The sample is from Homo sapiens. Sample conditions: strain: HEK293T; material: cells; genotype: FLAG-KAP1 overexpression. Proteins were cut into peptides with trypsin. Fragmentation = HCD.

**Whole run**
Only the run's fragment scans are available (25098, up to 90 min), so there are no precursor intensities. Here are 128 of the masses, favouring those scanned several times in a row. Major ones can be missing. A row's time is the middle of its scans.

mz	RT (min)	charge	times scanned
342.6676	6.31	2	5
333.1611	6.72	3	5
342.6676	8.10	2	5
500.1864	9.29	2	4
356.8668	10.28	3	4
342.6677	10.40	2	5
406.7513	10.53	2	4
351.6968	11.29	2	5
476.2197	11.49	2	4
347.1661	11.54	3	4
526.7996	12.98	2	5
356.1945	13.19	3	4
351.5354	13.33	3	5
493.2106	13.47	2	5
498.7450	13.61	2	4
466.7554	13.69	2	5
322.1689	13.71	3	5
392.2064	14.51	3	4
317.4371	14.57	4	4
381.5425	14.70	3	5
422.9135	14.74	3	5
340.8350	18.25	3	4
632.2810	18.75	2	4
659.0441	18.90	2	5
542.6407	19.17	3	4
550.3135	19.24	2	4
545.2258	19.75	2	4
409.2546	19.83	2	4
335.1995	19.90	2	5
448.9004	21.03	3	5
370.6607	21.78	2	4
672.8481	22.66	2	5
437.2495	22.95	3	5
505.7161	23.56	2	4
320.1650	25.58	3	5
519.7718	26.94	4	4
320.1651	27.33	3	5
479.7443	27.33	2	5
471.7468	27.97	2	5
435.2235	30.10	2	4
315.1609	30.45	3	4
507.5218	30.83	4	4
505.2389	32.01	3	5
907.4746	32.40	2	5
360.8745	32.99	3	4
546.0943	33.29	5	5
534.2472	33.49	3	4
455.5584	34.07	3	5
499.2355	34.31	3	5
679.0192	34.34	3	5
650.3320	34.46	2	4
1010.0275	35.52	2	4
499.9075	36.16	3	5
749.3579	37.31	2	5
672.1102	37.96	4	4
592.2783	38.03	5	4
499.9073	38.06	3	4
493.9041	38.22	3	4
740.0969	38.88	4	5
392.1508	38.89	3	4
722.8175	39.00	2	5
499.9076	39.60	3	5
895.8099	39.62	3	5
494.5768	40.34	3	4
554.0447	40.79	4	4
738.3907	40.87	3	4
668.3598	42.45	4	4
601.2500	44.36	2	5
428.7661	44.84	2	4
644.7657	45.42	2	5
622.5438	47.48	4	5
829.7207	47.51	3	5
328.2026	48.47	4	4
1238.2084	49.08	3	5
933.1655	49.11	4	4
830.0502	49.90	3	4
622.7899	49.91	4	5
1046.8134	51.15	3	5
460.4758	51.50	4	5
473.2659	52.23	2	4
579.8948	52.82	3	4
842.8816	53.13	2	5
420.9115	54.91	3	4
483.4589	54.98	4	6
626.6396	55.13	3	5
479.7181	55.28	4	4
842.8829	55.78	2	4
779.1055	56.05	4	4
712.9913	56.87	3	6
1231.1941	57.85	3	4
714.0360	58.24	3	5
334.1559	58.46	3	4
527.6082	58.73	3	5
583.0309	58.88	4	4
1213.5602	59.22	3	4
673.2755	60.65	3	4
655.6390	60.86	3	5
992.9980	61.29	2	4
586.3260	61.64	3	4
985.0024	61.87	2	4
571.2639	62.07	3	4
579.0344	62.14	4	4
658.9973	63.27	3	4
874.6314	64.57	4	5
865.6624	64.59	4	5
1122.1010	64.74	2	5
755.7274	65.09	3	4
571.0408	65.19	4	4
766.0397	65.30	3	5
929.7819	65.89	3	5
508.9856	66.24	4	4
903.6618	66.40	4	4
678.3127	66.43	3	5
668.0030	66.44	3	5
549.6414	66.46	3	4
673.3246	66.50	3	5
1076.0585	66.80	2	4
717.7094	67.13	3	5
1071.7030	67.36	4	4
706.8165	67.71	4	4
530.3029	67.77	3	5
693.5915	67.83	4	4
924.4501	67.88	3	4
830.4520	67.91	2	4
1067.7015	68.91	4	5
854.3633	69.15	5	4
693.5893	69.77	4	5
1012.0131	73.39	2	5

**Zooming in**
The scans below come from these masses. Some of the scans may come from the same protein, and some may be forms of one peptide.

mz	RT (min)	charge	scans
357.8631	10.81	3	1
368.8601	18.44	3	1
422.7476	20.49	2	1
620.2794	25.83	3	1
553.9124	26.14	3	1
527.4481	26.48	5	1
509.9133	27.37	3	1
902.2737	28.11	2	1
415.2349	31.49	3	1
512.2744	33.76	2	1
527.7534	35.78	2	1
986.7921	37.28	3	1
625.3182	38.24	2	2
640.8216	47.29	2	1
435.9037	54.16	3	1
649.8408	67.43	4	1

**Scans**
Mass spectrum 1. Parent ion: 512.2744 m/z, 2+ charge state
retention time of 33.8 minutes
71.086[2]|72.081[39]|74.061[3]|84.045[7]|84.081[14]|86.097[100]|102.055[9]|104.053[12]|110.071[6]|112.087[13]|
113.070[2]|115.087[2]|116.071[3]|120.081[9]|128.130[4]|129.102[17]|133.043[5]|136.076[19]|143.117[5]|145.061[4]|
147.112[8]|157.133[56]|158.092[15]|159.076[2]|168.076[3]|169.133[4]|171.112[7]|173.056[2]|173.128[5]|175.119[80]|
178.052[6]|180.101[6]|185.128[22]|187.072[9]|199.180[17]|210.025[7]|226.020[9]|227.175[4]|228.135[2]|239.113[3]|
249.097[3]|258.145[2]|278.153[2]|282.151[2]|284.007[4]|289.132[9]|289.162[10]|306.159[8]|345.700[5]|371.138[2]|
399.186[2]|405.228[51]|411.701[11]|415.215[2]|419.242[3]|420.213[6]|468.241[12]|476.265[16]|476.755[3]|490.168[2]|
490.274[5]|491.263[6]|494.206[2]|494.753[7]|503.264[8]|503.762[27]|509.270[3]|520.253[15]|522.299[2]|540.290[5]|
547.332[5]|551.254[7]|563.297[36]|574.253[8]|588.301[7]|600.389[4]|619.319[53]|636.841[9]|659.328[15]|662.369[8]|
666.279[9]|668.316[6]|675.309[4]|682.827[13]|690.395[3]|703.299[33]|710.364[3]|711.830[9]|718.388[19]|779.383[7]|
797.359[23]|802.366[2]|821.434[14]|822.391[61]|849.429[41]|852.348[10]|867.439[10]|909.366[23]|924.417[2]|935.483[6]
Sequence: ALYRDVMR
Assignment confidence: 0.98
Fragment matches: immonium L/I 86.097, y1 175.119, y6-NH3 822.391, a2 157.133, b5 619.319, y3 405.228, b7 849.429, immonium V 72.081, p-NH3++ 503.762, b2 185.128, b6 718.388, immonium Y 136.076, y1-NH3 158.092, y5-NH3 659.328, y4 520.253, a7 821.434, immonium R-NH3 112.087, immonium M 104.053, y7-NH3++ 468.241, y6-NH3++ 411.701, y2-NH3 289.132, p-H2O++ 503.264, y2 306.159, y7-NH3 935.483, y6++ 420.213, y7++ 476.755, a6 690.395

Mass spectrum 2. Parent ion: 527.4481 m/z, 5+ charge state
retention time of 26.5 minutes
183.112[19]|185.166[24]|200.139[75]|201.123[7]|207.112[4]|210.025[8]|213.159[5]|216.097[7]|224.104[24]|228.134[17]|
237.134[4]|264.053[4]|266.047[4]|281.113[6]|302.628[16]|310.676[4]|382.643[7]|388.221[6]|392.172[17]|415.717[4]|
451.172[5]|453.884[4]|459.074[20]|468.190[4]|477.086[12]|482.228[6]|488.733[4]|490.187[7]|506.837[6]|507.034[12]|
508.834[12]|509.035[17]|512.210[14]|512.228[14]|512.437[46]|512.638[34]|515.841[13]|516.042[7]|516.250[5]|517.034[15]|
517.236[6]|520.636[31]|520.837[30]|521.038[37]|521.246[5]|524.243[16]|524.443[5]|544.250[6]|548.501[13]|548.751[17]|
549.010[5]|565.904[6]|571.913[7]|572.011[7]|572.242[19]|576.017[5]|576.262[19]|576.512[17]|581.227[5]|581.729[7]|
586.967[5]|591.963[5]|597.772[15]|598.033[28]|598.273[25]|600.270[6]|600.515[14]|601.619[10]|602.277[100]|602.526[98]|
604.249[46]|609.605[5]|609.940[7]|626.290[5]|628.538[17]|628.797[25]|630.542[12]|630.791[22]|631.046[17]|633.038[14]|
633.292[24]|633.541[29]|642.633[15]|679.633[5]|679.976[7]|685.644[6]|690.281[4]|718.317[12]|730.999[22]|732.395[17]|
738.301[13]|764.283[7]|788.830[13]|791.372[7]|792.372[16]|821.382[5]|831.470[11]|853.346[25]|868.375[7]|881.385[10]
Sequence: NLSQHQVIHTGEKPYHC(cam)PDC(cam)GR
Assignment confidence: 0.99
Fragment matches: a2 200.139, y5 604.249, y18+++ 730.999, b2 228.134, y3 392.172, y5++ 302.628, y16+++ 642.633, y12++ 738.301, y13++ 788.830, y14+++ 571.913, y6 764.283, y9++ 13C 581.729, y15+++ 13C 609.940, y6++ 382.643, y9++ 581.227, y7++ 451.172, y15+++ 609.605

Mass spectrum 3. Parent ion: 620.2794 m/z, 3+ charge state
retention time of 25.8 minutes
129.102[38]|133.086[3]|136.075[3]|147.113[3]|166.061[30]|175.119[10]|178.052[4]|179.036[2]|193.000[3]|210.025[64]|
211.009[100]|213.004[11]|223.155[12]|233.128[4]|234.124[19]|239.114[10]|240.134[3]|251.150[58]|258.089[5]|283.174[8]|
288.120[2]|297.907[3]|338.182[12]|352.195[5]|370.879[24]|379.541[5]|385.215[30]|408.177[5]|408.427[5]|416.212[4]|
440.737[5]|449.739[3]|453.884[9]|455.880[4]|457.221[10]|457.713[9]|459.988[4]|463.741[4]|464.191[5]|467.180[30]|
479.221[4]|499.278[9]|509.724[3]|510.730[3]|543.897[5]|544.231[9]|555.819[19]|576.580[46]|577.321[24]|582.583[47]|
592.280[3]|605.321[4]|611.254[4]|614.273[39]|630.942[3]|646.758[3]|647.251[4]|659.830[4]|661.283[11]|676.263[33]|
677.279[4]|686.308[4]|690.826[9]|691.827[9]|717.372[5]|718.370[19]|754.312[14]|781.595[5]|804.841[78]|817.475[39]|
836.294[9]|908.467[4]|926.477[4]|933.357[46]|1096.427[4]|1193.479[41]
Sequence: IHTGEKPYPC(cam)PDC(cam)ER
Assignment confidence: 0.99
Fragment matches: y13++ 804.841, b2 251.150, y14+++ 582.583, y7 933.357, y9 1193.479, p-H2O+++ 614.273, y5 676.263, y7++ 467.180, y12++ 754.312, a2 223.155, y10++ 661.283, y1 175.119, y6 836.294, y3 464.191, b3 352.195, int. TGEK 416.212, y8 1096.427, b8-H2O 908.467, b8 926.477, b8++ 463.741, b10++ 592.280, immonium Y 136.075, int. TGE 288.120

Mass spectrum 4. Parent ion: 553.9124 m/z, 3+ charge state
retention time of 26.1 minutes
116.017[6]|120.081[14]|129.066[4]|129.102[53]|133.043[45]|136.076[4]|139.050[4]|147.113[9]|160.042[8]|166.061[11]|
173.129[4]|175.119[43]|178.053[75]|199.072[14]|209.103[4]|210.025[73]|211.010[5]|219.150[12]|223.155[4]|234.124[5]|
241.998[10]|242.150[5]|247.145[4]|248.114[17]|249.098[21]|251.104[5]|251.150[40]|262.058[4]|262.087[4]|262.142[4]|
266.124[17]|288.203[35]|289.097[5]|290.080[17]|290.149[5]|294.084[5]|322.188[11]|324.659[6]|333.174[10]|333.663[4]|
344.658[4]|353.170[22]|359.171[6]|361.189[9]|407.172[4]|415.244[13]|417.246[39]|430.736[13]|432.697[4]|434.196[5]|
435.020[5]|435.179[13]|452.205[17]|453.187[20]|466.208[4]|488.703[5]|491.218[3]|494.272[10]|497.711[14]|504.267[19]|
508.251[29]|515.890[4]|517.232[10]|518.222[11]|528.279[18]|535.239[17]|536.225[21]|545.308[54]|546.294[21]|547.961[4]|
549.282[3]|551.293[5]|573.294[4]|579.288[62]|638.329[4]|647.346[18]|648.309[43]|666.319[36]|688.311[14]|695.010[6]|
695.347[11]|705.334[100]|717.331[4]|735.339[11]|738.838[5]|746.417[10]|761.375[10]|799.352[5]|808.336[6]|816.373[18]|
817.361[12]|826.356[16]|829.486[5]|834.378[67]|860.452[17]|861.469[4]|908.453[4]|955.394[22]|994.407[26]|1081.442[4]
Sequence: IHAGEASC(cam)EC(cam)QEIR
Assignment confidence: 0.99
Fragment matches: y5 705.334, y6 834.378, b6 579.288, y4 545.308, immonium C(cam) 133.043, b7-H2O 648.309, y1 175.119, b2 251.150, y3 417.246, b7 666.319, y2 288.203, b5 508.251, y7 994.407, b9 955.394, y5++ 353.170, y4-NH3 528.279, y6-H2O 816.373, int. HAG 266.124, int. C(cam)E 290.080, b8 826.356, y5-NH3 688.311, y7++ 497.711, b3 322.188, b8-H2O 808.336, b7-H2O++ 324.659, a6 551.293, b6++ 290.149, y7-H2O++ 488.703, int. C(cam)Q 289.097, y5-NH3++ 344.658, a2 223.155, b7++ 333.663, y8 1081.442, int. C(cam)E-CO 262.087, int. AG 129.066, a7 638.329, int. HA 209.103

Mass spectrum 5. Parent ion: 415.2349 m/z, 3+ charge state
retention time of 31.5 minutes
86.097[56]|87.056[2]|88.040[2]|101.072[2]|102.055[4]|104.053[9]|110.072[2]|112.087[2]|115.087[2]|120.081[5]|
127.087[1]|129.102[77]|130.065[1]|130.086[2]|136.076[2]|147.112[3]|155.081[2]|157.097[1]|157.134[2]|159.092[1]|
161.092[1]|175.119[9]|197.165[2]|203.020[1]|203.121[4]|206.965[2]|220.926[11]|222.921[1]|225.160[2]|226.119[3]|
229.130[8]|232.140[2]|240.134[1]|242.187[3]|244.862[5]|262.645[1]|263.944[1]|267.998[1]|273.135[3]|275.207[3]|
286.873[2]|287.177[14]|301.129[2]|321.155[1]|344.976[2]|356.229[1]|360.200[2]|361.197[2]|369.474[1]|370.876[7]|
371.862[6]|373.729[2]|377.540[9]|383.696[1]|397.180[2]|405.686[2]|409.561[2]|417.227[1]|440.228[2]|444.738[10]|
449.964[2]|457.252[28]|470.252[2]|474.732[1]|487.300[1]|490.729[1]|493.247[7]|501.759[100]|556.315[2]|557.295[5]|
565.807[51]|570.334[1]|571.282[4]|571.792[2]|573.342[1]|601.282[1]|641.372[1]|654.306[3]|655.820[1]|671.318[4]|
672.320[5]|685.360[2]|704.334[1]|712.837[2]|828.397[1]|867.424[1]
Sequence: LKNWEIRER
Assignment confidence: 0.99
Fragment matches: y7++ 501.759, immonium L/I 86.097, y8++ 565.807, y4++ 287.177, y6++ 444.738, y1 175.119, y8+++ 377.540, y7-NH3++ 493.247, y8-NH3++ 557.295, immonium E 102.055, int. NW-CO 273.135, b2 242.187, immonium R-NH3 112.087, p-NH3+++ 409.561, y5-NH3 685.360, y4-NH3 556.315, b2-NH3 225.160, immonium N 87.056, int. NW 301.129, y4 573.342, b3 356.229, immonium W 159.092
Likely interfering peptide: GKEPGMALPQGR (3+, m/z 414.22): y2 232.140, y3 360.200, y4 457.252, y5 570.334, y6 641.372, b7 671.318

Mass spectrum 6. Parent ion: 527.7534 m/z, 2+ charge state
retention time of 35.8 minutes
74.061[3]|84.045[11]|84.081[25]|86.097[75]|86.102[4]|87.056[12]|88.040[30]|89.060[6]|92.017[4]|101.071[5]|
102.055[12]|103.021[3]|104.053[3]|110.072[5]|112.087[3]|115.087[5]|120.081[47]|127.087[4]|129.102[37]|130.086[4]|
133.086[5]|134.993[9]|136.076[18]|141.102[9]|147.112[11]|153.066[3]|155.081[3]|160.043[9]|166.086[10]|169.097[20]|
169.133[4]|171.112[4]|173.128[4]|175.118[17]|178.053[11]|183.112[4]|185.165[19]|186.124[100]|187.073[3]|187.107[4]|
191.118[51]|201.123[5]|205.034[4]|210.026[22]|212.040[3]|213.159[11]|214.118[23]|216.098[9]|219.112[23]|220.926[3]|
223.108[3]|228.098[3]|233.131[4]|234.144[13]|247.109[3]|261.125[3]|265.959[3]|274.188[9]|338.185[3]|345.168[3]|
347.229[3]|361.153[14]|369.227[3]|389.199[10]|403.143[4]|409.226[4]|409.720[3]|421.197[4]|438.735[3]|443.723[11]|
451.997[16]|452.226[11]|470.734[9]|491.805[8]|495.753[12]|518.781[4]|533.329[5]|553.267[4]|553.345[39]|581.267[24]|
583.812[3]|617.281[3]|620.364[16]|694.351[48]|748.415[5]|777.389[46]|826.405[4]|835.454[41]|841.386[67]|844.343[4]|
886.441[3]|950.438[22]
Sequence: NVM(ox)LENYR
Assignment confidence: 0.99
Fragment matches: a2 186.124, immonium L/I 86.097, y6 841.386, y5 694.351, y6-CH4SO 777.389, y4 581.267, b2 214.118, immonium Y 136.076, y1 175.118, b3 361.153, immonium E 102.055, p-CH4SO++ 495.753, a1 87.056, immonium E-H2O 84.045, y3 452.226, y6-CH4SO++ 389.199, y7++ 470.734, y6++ 421.197, y2 338.185, immonium R-NH3 112.087, immonium M 104.053, y7-CH4SO++ 438.735
Likely interfering peptide: AFSQSSVLSK (2+, m/z 527.28): y1 147.112, b2 219.112, y2 234.144, y3 347.229, y5 533.329, y6 620.364, y7 748.415, y8 835.454

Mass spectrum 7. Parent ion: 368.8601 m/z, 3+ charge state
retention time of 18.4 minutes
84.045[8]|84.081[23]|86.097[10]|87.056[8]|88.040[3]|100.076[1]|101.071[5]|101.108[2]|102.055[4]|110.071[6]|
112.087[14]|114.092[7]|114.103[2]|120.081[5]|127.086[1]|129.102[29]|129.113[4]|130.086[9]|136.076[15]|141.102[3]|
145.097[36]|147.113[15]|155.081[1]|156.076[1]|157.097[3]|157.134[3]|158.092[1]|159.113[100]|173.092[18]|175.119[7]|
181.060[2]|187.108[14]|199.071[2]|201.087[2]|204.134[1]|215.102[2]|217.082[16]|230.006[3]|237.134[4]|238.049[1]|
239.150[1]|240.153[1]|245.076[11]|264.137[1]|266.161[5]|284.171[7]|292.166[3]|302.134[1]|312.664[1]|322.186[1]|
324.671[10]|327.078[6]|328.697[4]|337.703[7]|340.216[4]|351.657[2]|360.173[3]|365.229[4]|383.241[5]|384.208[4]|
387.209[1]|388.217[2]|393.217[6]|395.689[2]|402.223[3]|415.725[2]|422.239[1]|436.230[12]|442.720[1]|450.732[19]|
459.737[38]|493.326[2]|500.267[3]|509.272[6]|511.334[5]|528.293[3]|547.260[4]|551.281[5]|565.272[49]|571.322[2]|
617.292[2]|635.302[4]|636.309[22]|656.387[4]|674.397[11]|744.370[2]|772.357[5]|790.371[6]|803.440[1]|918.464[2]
Sequence: SVDEYKVHK
Assignment confidence: 0.99
Fragment matches: a2 159.113, y7++ 459.737, y1-H2O 129.102, immonium K-NH3 84.081, y7-H2O++ 450.732, immonium Y 136.076, y1 147.113, b2 187.108, y5 674.397, y1-NH3 130.086, immonium E-H2O 84.045, y2 284.171, y5++ 337.703, y8++ 509.272, immonium H 110.071, y6-H2O++ 393.217, y3 383.241, y2-H2O 266.161, y4 511.334, immonium E 102.055, y3-H2O 365.229, immonium D 88.040, y6++ 402.223, y8-H2O++ 500.267, int. YKVH 528.293, immonium K 101.108, y7 918.464, y4-H2O 493.326, b3 302.134, y6 803.440

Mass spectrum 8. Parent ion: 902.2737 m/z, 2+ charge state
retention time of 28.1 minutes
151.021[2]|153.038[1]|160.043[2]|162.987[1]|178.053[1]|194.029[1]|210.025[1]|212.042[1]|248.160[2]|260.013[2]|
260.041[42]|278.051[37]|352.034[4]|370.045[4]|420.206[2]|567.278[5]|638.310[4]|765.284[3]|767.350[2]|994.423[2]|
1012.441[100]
Sequence: no reliable match

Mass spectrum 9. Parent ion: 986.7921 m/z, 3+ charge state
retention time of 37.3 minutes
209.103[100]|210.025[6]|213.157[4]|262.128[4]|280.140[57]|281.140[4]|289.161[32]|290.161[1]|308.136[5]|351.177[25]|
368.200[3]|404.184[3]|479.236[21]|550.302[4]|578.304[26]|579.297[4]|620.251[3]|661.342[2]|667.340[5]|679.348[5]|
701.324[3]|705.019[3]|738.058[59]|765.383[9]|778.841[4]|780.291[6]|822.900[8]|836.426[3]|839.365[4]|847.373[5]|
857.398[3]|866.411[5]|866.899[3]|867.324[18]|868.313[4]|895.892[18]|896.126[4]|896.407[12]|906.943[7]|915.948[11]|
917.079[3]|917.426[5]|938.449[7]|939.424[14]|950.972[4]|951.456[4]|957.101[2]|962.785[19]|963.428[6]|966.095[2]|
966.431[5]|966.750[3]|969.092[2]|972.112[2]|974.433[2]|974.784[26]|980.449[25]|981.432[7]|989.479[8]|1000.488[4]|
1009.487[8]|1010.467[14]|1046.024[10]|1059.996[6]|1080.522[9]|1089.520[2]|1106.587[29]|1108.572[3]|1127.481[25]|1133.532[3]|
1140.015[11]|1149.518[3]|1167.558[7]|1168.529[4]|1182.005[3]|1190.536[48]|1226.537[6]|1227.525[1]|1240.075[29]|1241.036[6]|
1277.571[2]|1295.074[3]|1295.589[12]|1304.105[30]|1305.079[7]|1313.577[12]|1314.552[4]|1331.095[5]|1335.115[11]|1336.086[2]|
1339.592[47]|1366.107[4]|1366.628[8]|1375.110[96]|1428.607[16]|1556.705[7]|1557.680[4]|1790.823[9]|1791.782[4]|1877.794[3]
Sequence: unknown
Seems to contain ions of: AHAAQVTC(cam)VAASPHKDSVFLSC(cam)SEDNR (3+, m/z 986.46): b2 209.103, b3 280.140, y2 289.161, b4 351.177, b5 479.236, b6 578.304, b7 679.348, y6 780.291, y7 867.324, b9 938.449, b10 1009.487, b11 1080.522, y9 1127.481, b12 1167.558, y11 1313.577, y12 1428.607, y13 1556.705, y15 1790.823

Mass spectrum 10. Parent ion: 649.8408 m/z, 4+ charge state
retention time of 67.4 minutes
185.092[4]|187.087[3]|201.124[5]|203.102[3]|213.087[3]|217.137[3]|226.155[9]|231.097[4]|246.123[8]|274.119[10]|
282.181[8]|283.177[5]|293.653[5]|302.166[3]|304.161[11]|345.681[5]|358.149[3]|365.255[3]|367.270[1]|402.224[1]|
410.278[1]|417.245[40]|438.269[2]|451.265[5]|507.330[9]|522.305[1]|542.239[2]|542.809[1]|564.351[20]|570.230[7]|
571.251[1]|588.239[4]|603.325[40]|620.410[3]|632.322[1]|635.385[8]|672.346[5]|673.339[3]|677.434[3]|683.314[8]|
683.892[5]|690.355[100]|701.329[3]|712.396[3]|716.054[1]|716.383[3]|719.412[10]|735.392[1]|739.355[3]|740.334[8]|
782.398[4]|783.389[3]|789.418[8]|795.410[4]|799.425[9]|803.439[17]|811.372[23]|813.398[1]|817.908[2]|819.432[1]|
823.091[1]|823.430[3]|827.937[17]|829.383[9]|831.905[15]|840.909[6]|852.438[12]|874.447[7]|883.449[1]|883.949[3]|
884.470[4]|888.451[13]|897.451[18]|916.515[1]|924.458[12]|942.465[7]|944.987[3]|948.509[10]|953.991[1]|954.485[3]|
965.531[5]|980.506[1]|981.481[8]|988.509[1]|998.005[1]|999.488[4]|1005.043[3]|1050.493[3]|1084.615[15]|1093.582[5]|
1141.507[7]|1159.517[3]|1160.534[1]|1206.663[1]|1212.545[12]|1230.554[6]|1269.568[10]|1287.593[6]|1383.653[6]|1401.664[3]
Sequence: ETYGHLGALGC(cam)AGPKPALISWLER
Assignment confidence: 0.99
Fragment matches: y5 690.355, y3 417.245, y4 603.325, b8-H2O 811.372, b18++ 897.451, y6 803.439, y15++ 827.937, y9 1084.615, b17-H2O++ 831.905, b18-H2O++ 888.451, b12-H2O 1212.545, b9-H2O 924.458, y2 304.161, b13-H2O 1269.568, y13++ 719.412, y18++ 948.509, int. SW 274.119, int. PK 226.155, y14++ 799.425, int. PKPAL 507.330, b8 829.383, int. SW-CO 246.123, b7-H2O 740.334, y22+++ 789.418, b10-H2O 981.481, int. PAL 282.181, b6-H2O 683.314, b9 942.465, b11-H2O 1141.507, b5-H2O 570.230, b12 1230.554, b17++ 840.909, y4-NH3++ 293.653, y5++ 345.681, y21-NH3++ 1093.582, int. IS 201.124, y5-H2O 672.346, int. GPK 283.177, y12++ 683.892, y16++ 884.470, b5 588.239, b2 231.097, b10 999.488, b6 701.329, a2 203.102, int. YGH 358.149, y4++ 302.166, y19++ 1005.043, y23+++ 13C 823.430, y20+++ 13C 716.383, b11 1159.517, int. PKPALI 620.410, b2-H2O 213.087, b19++ 13C 954.485, b19-H2O++ 944.987, b20-H2O++ 988.509, b11-H2O++ 571.251, y7 916.515, y23+++ 823.091, int. KPAL 410.278, y15-NH3++ 819.432, y20+++ 716.054, b19++ 953.991, y6++ 402.224, y9++ 542.809

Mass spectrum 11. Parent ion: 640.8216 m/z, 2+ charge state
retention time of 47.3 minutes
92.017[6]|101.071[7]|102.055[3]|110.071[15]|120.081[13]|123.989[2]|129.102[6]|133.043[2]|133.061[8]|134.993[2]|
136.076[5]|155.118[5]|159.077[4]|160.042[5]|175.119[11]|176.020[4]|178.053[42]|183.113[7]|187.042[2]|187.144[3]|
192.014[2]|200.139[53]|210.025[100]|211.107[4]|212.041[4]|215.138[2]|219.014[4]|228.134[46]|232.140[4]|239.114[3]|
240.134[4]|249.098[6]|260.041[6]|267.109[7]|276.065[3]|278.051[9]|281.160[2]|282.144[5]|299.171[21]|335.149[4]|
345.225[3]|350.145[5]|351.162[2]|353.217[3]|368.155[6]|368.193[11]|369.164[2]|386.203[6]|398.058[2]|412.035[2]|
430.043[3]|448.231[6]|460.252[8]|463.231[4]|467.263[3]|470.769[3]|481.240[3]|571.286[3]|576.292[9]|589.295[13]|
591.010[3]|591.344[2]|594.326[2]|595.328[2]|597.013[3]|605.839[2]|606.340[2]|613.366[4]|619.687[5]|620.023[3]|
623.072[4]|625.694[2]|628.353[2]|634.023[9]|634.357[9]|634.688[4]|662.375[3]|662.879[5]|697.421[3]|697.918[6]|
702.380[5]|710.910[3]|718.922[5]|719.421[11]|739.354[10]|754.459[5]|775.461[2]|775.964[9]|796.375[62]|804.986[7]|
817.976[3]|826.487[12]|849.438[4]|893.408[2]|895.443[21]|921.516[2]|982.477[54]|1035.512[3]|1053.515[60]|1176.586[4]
Sequence: NLASVGYQLC(cam)R
Assignment confidence: 0.99
Fragment matches: y6 796.375, y9 1053.515, y8 982.477, a2 200.139, b2 228.134, b3 299.171, y7 895.443, y1 175.119, b4-H2O 368.193, y5 739.354, y4 576.292, immonium Q 101.071, y3 448.231, b4 386.203, immonium Y 136.076, b3-NH3 282.144, int. AS 159.077, b2-NH3 211.107, y2 335.149, b5-H2O 467.263, y9-H2O 1035.512, immonium C(cam) 133.043, b3-H2O 281.160

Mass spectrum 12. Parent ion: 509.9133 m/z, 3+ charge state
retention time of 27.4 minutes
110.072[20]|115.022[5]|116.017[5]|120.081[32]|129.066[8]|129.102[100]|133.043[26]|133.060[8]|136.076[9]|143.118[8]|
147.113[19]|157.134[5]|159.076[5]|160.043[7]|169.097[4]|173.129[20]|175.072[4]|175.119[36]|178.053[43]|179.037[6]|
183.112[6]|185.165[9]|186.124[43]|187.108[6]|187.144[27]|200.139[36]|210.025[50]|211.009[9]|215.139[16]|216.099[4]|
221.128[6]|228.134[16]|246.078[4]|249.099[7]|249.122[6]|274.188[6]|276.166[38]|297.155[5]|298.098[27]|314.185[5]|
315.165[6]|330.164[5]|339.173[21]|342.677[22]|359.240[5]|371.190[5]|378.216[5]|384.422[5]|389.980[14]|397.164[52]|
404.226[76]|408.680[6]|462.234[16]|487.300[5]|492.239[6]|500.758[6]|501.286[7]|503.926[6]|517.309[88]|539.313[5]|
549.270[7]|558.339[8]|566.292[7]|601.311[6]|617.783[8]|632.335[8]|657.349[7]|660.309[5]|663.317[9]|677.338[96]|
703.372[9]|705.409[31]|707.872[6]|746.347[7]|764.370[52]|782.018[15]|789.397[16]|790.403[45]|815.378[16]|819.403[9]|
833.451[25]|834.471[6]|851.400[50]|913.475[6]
Sequence: GKEFSQSSC(cam)LQTR
Assignment confidence: 0.99
Fragment matches: b6 677.338, y4 517.309, y3 404.226, b7 764.370, b8 851.400, b2 186.124, y2 276.166, y1 175.119, immonium F 120.081, immonium C(cam) 133.043, y5++ 339.173, b4 462.234, b11-H2O++ 617.783, b7-H2O 746.347, b5 549.270, b3 315.165, b3-H2O 297.155, b6-NH3 660.309, b6-H2O++ 330.164, b2-NH3 169.097

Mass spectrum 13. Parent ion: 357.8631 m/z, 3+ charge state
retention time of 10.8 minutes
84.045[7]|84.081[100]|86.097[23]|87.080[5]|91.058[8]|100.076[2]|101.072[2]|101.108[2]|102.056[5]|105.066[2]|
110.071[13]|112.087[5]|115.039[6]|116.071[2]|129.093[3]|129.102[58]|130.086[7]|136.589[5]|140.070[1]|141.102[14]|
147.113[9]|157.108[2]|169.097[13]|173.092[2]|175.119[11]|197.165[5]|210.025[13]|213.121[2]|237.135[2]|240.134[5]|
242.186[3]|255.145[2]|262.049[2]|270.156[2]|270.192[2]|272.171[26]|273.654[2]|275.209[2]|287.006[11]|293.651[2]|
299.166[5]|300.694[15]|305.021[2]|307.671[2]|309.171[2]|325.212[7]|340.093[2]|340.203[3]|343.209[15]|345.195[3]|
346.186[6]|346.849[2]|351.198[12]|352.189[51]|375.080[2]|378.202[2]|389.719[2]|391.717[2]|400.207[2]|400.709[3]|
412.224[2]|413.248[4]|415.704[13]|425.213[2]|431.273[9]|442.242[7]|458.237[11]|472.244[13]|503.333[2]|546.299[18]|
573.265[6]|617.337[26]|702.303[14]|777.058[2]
Sequence: KIKEDDAPR
Assignment confidence: 0.99
Fragment matches: immonium K-NH3 84.081, p-NH3+++ 352.189, y2 272.171, immonium L/I 86.097, y3 343.209, y6 702.303, y8++ 472.244, y7++ 415.704, y1 175.119, y4 458.237, immonium E-H2O 84.045, y5 573.265, immonium E 102.056, immonium R-NH3 112.087, y2++ 136.589, b5-NH3++ 299.166, b7++ 400.709, b2 242.186, a1 101.108, y2-NH3 255.145, y1-H2O 157.108

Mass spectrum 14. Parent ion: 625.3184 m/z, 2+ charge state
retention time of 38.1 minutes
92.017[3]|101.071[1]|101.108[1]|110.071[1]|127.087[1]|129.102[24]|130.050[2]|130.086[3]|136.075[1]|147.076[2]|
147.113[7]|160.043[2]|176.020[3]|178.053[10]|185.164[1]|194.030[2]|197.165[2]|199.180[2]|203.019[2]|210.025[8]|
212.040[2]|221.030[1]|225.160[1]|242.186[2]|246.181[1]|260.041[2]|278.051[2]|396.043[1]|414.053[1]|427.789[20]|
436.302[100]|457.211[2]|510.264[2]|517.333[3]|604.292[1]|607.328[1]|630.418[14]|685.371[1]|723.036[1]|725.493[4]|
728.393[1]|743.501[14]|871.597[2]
Sequence: unidentified

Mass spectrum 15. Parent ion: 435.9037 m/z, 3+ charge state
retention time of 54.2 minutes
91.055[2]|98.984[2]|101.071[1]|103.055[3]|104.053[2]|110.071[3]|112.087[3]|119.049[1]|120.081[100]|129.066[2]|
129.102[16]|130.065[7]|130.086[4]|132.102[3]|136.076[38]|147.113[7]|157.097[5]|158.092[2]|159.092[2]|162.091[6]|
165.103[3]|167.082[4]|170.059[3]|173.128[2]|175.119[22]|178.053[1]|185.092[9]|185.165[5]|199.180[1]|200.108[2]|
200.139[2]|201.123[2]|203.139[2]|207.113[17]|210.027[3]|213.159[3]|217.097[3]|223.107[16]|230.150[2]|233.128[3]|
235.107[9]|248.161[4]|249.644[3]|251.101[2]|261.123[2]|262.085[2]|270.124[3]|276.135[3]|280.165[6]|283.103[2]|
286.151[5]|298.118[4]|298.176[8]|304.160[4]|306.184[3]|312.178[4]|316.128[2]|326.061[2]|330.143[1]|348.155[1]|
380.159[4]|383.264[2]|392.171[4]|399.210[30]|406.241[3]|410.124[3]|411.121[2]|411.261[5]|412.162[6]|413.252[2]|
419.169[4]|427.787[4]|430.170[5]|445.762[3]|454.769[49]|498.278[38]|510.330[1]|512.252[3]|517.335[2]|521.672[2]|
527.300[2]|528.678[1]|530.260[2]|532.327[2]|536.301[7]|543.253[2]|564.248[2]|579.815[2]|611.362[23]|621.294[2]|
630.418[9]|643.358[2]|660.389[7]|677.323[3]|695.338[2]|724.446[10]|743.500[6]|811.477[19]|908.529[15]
Sequence: FSYPSLLVSHR
Assignment confidence: 0.99
Fragment matches: immonium F 120.081, y8++ 454.769, y4 498.278, immonium Y 136.076, y3 399.210, y5 611.362, y1 175.119, y7 811.477, a2 207.113, int. SY-CO 223.107, y8 908.529, y6 724.446, int. PS 185.092, b2 235.107, int. PSL 298.176, y9++ 536.301, int. PSL-H2O 280.165, int. PS-CO 157.097, int. LV-CO 185.165, int. PSLL 411.261, y2 312.178, int. PS-H2O 167.082, b3-H2O 380.159, y5++ 306.184, y4++ 249.644, y7++ 406.241, y8-H2O++ 445.762, b6-H2O 677.323, immonium H 110.071, int. YP-CO 233.128, b2-H2O 217.097, int. LV 213.159, immonium R-NH3 112.087, y3++ 200.108, int. SL 201.123, y1-NH3 158.092, int. YP 261.123, int. SL-CO 173.128, y9-H2O++ 527.300, y10++ 579.815, int. SY 251.101, b6 695.338, b5-H2O 564.248, int. SYP-H2O 330.143, int. PSLLV 510.330, int. SYP 348.155

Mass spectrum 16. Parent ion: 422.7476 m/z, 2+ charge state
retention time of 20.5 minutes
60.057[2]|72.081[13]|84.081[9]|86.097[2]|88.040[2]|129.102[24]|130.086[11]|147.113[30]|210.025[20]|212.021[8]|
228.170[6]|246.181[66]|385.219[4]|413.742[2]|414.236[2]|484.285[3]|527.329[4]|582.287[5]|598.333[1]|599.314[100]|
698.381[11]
Sequence: RDIDVVK
Assignment confidence: 0.50
Runners-up: RDIVDVK, 0.05
Fragment matches under the best match: b5 599.314, y2 246.181, y1 147.113, y1-H2O 129.102, immonium V 72.081, y1-NH3 130.086, b6 698.381, immonium K-NH3 84.081, y2-H2O 228.170, b5-NH3 582.287, b3 385.219, p-NH3++ 414.236, immonium D 88.040, p-H2O++ 413.742, immonium L/I 86.097

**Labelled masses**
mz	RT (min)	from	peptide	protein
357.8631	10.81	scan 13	KIKEDDAPR	YY1
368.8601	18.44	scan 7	SVDEYKVHK	ZNF724 (or a close relative)
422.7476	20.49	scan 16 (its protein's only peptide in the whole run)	RDIDVVK (only a guess)	TEKT2, if the peptide is right (rests on one peptide)
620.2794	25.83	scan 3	IHTGEKPYPC(cam)PDC(cam)ER	ZNF689
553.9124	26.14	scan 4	IHAGEASC(cam)EC(cam)QEIR	ZNF333
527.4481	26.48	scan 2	NLSQHQVIHTGEKPYHC(cam)PDC(cam)GR	ZNF689
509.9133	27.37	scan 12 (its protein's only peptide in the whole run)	GKEFSQSSC(cam)LQTR	ZNF230 (rests on one peptide)
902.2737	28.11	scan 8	not assigned	-
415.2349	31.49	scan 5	LKNWEIRER	RBM25
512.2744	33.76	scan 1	ALYRDVMR	ZNF689 (or a close relative)
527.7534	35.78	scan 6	NVM(ox)LENYR	ZNF724 (or a close relative)
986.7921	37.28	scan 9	not assigned	-
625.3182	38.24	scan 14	not assigned	-
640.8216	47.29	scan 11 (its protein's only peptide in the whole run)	NLASVGYQLC(cam)R	ZNF177 (rests on one peptide)
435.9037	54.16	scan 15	FSYPSLLVSHR	ZNF689
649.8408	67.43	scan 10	ETYGHLGALGC(cam)AGPKPALISWLER	ZNF689

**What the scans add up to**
- Scans 1, 2, 3, 10 and 15: 5 peptides of Zinc finger protein 689 (ZNF689, Q96CS4). These scans cover residues 52-83, 186-196, 219-240 and 310-324 of its 500 residues. 1 of the peptides could also come from a close relative.
- Scans 6 and 7: 2 peptides of Zinc finger protein 724 (ZNF724, A8MTY0). These scans cover residues 31-38 and 119-127 of its 619 residues. Each could also come from a close relative.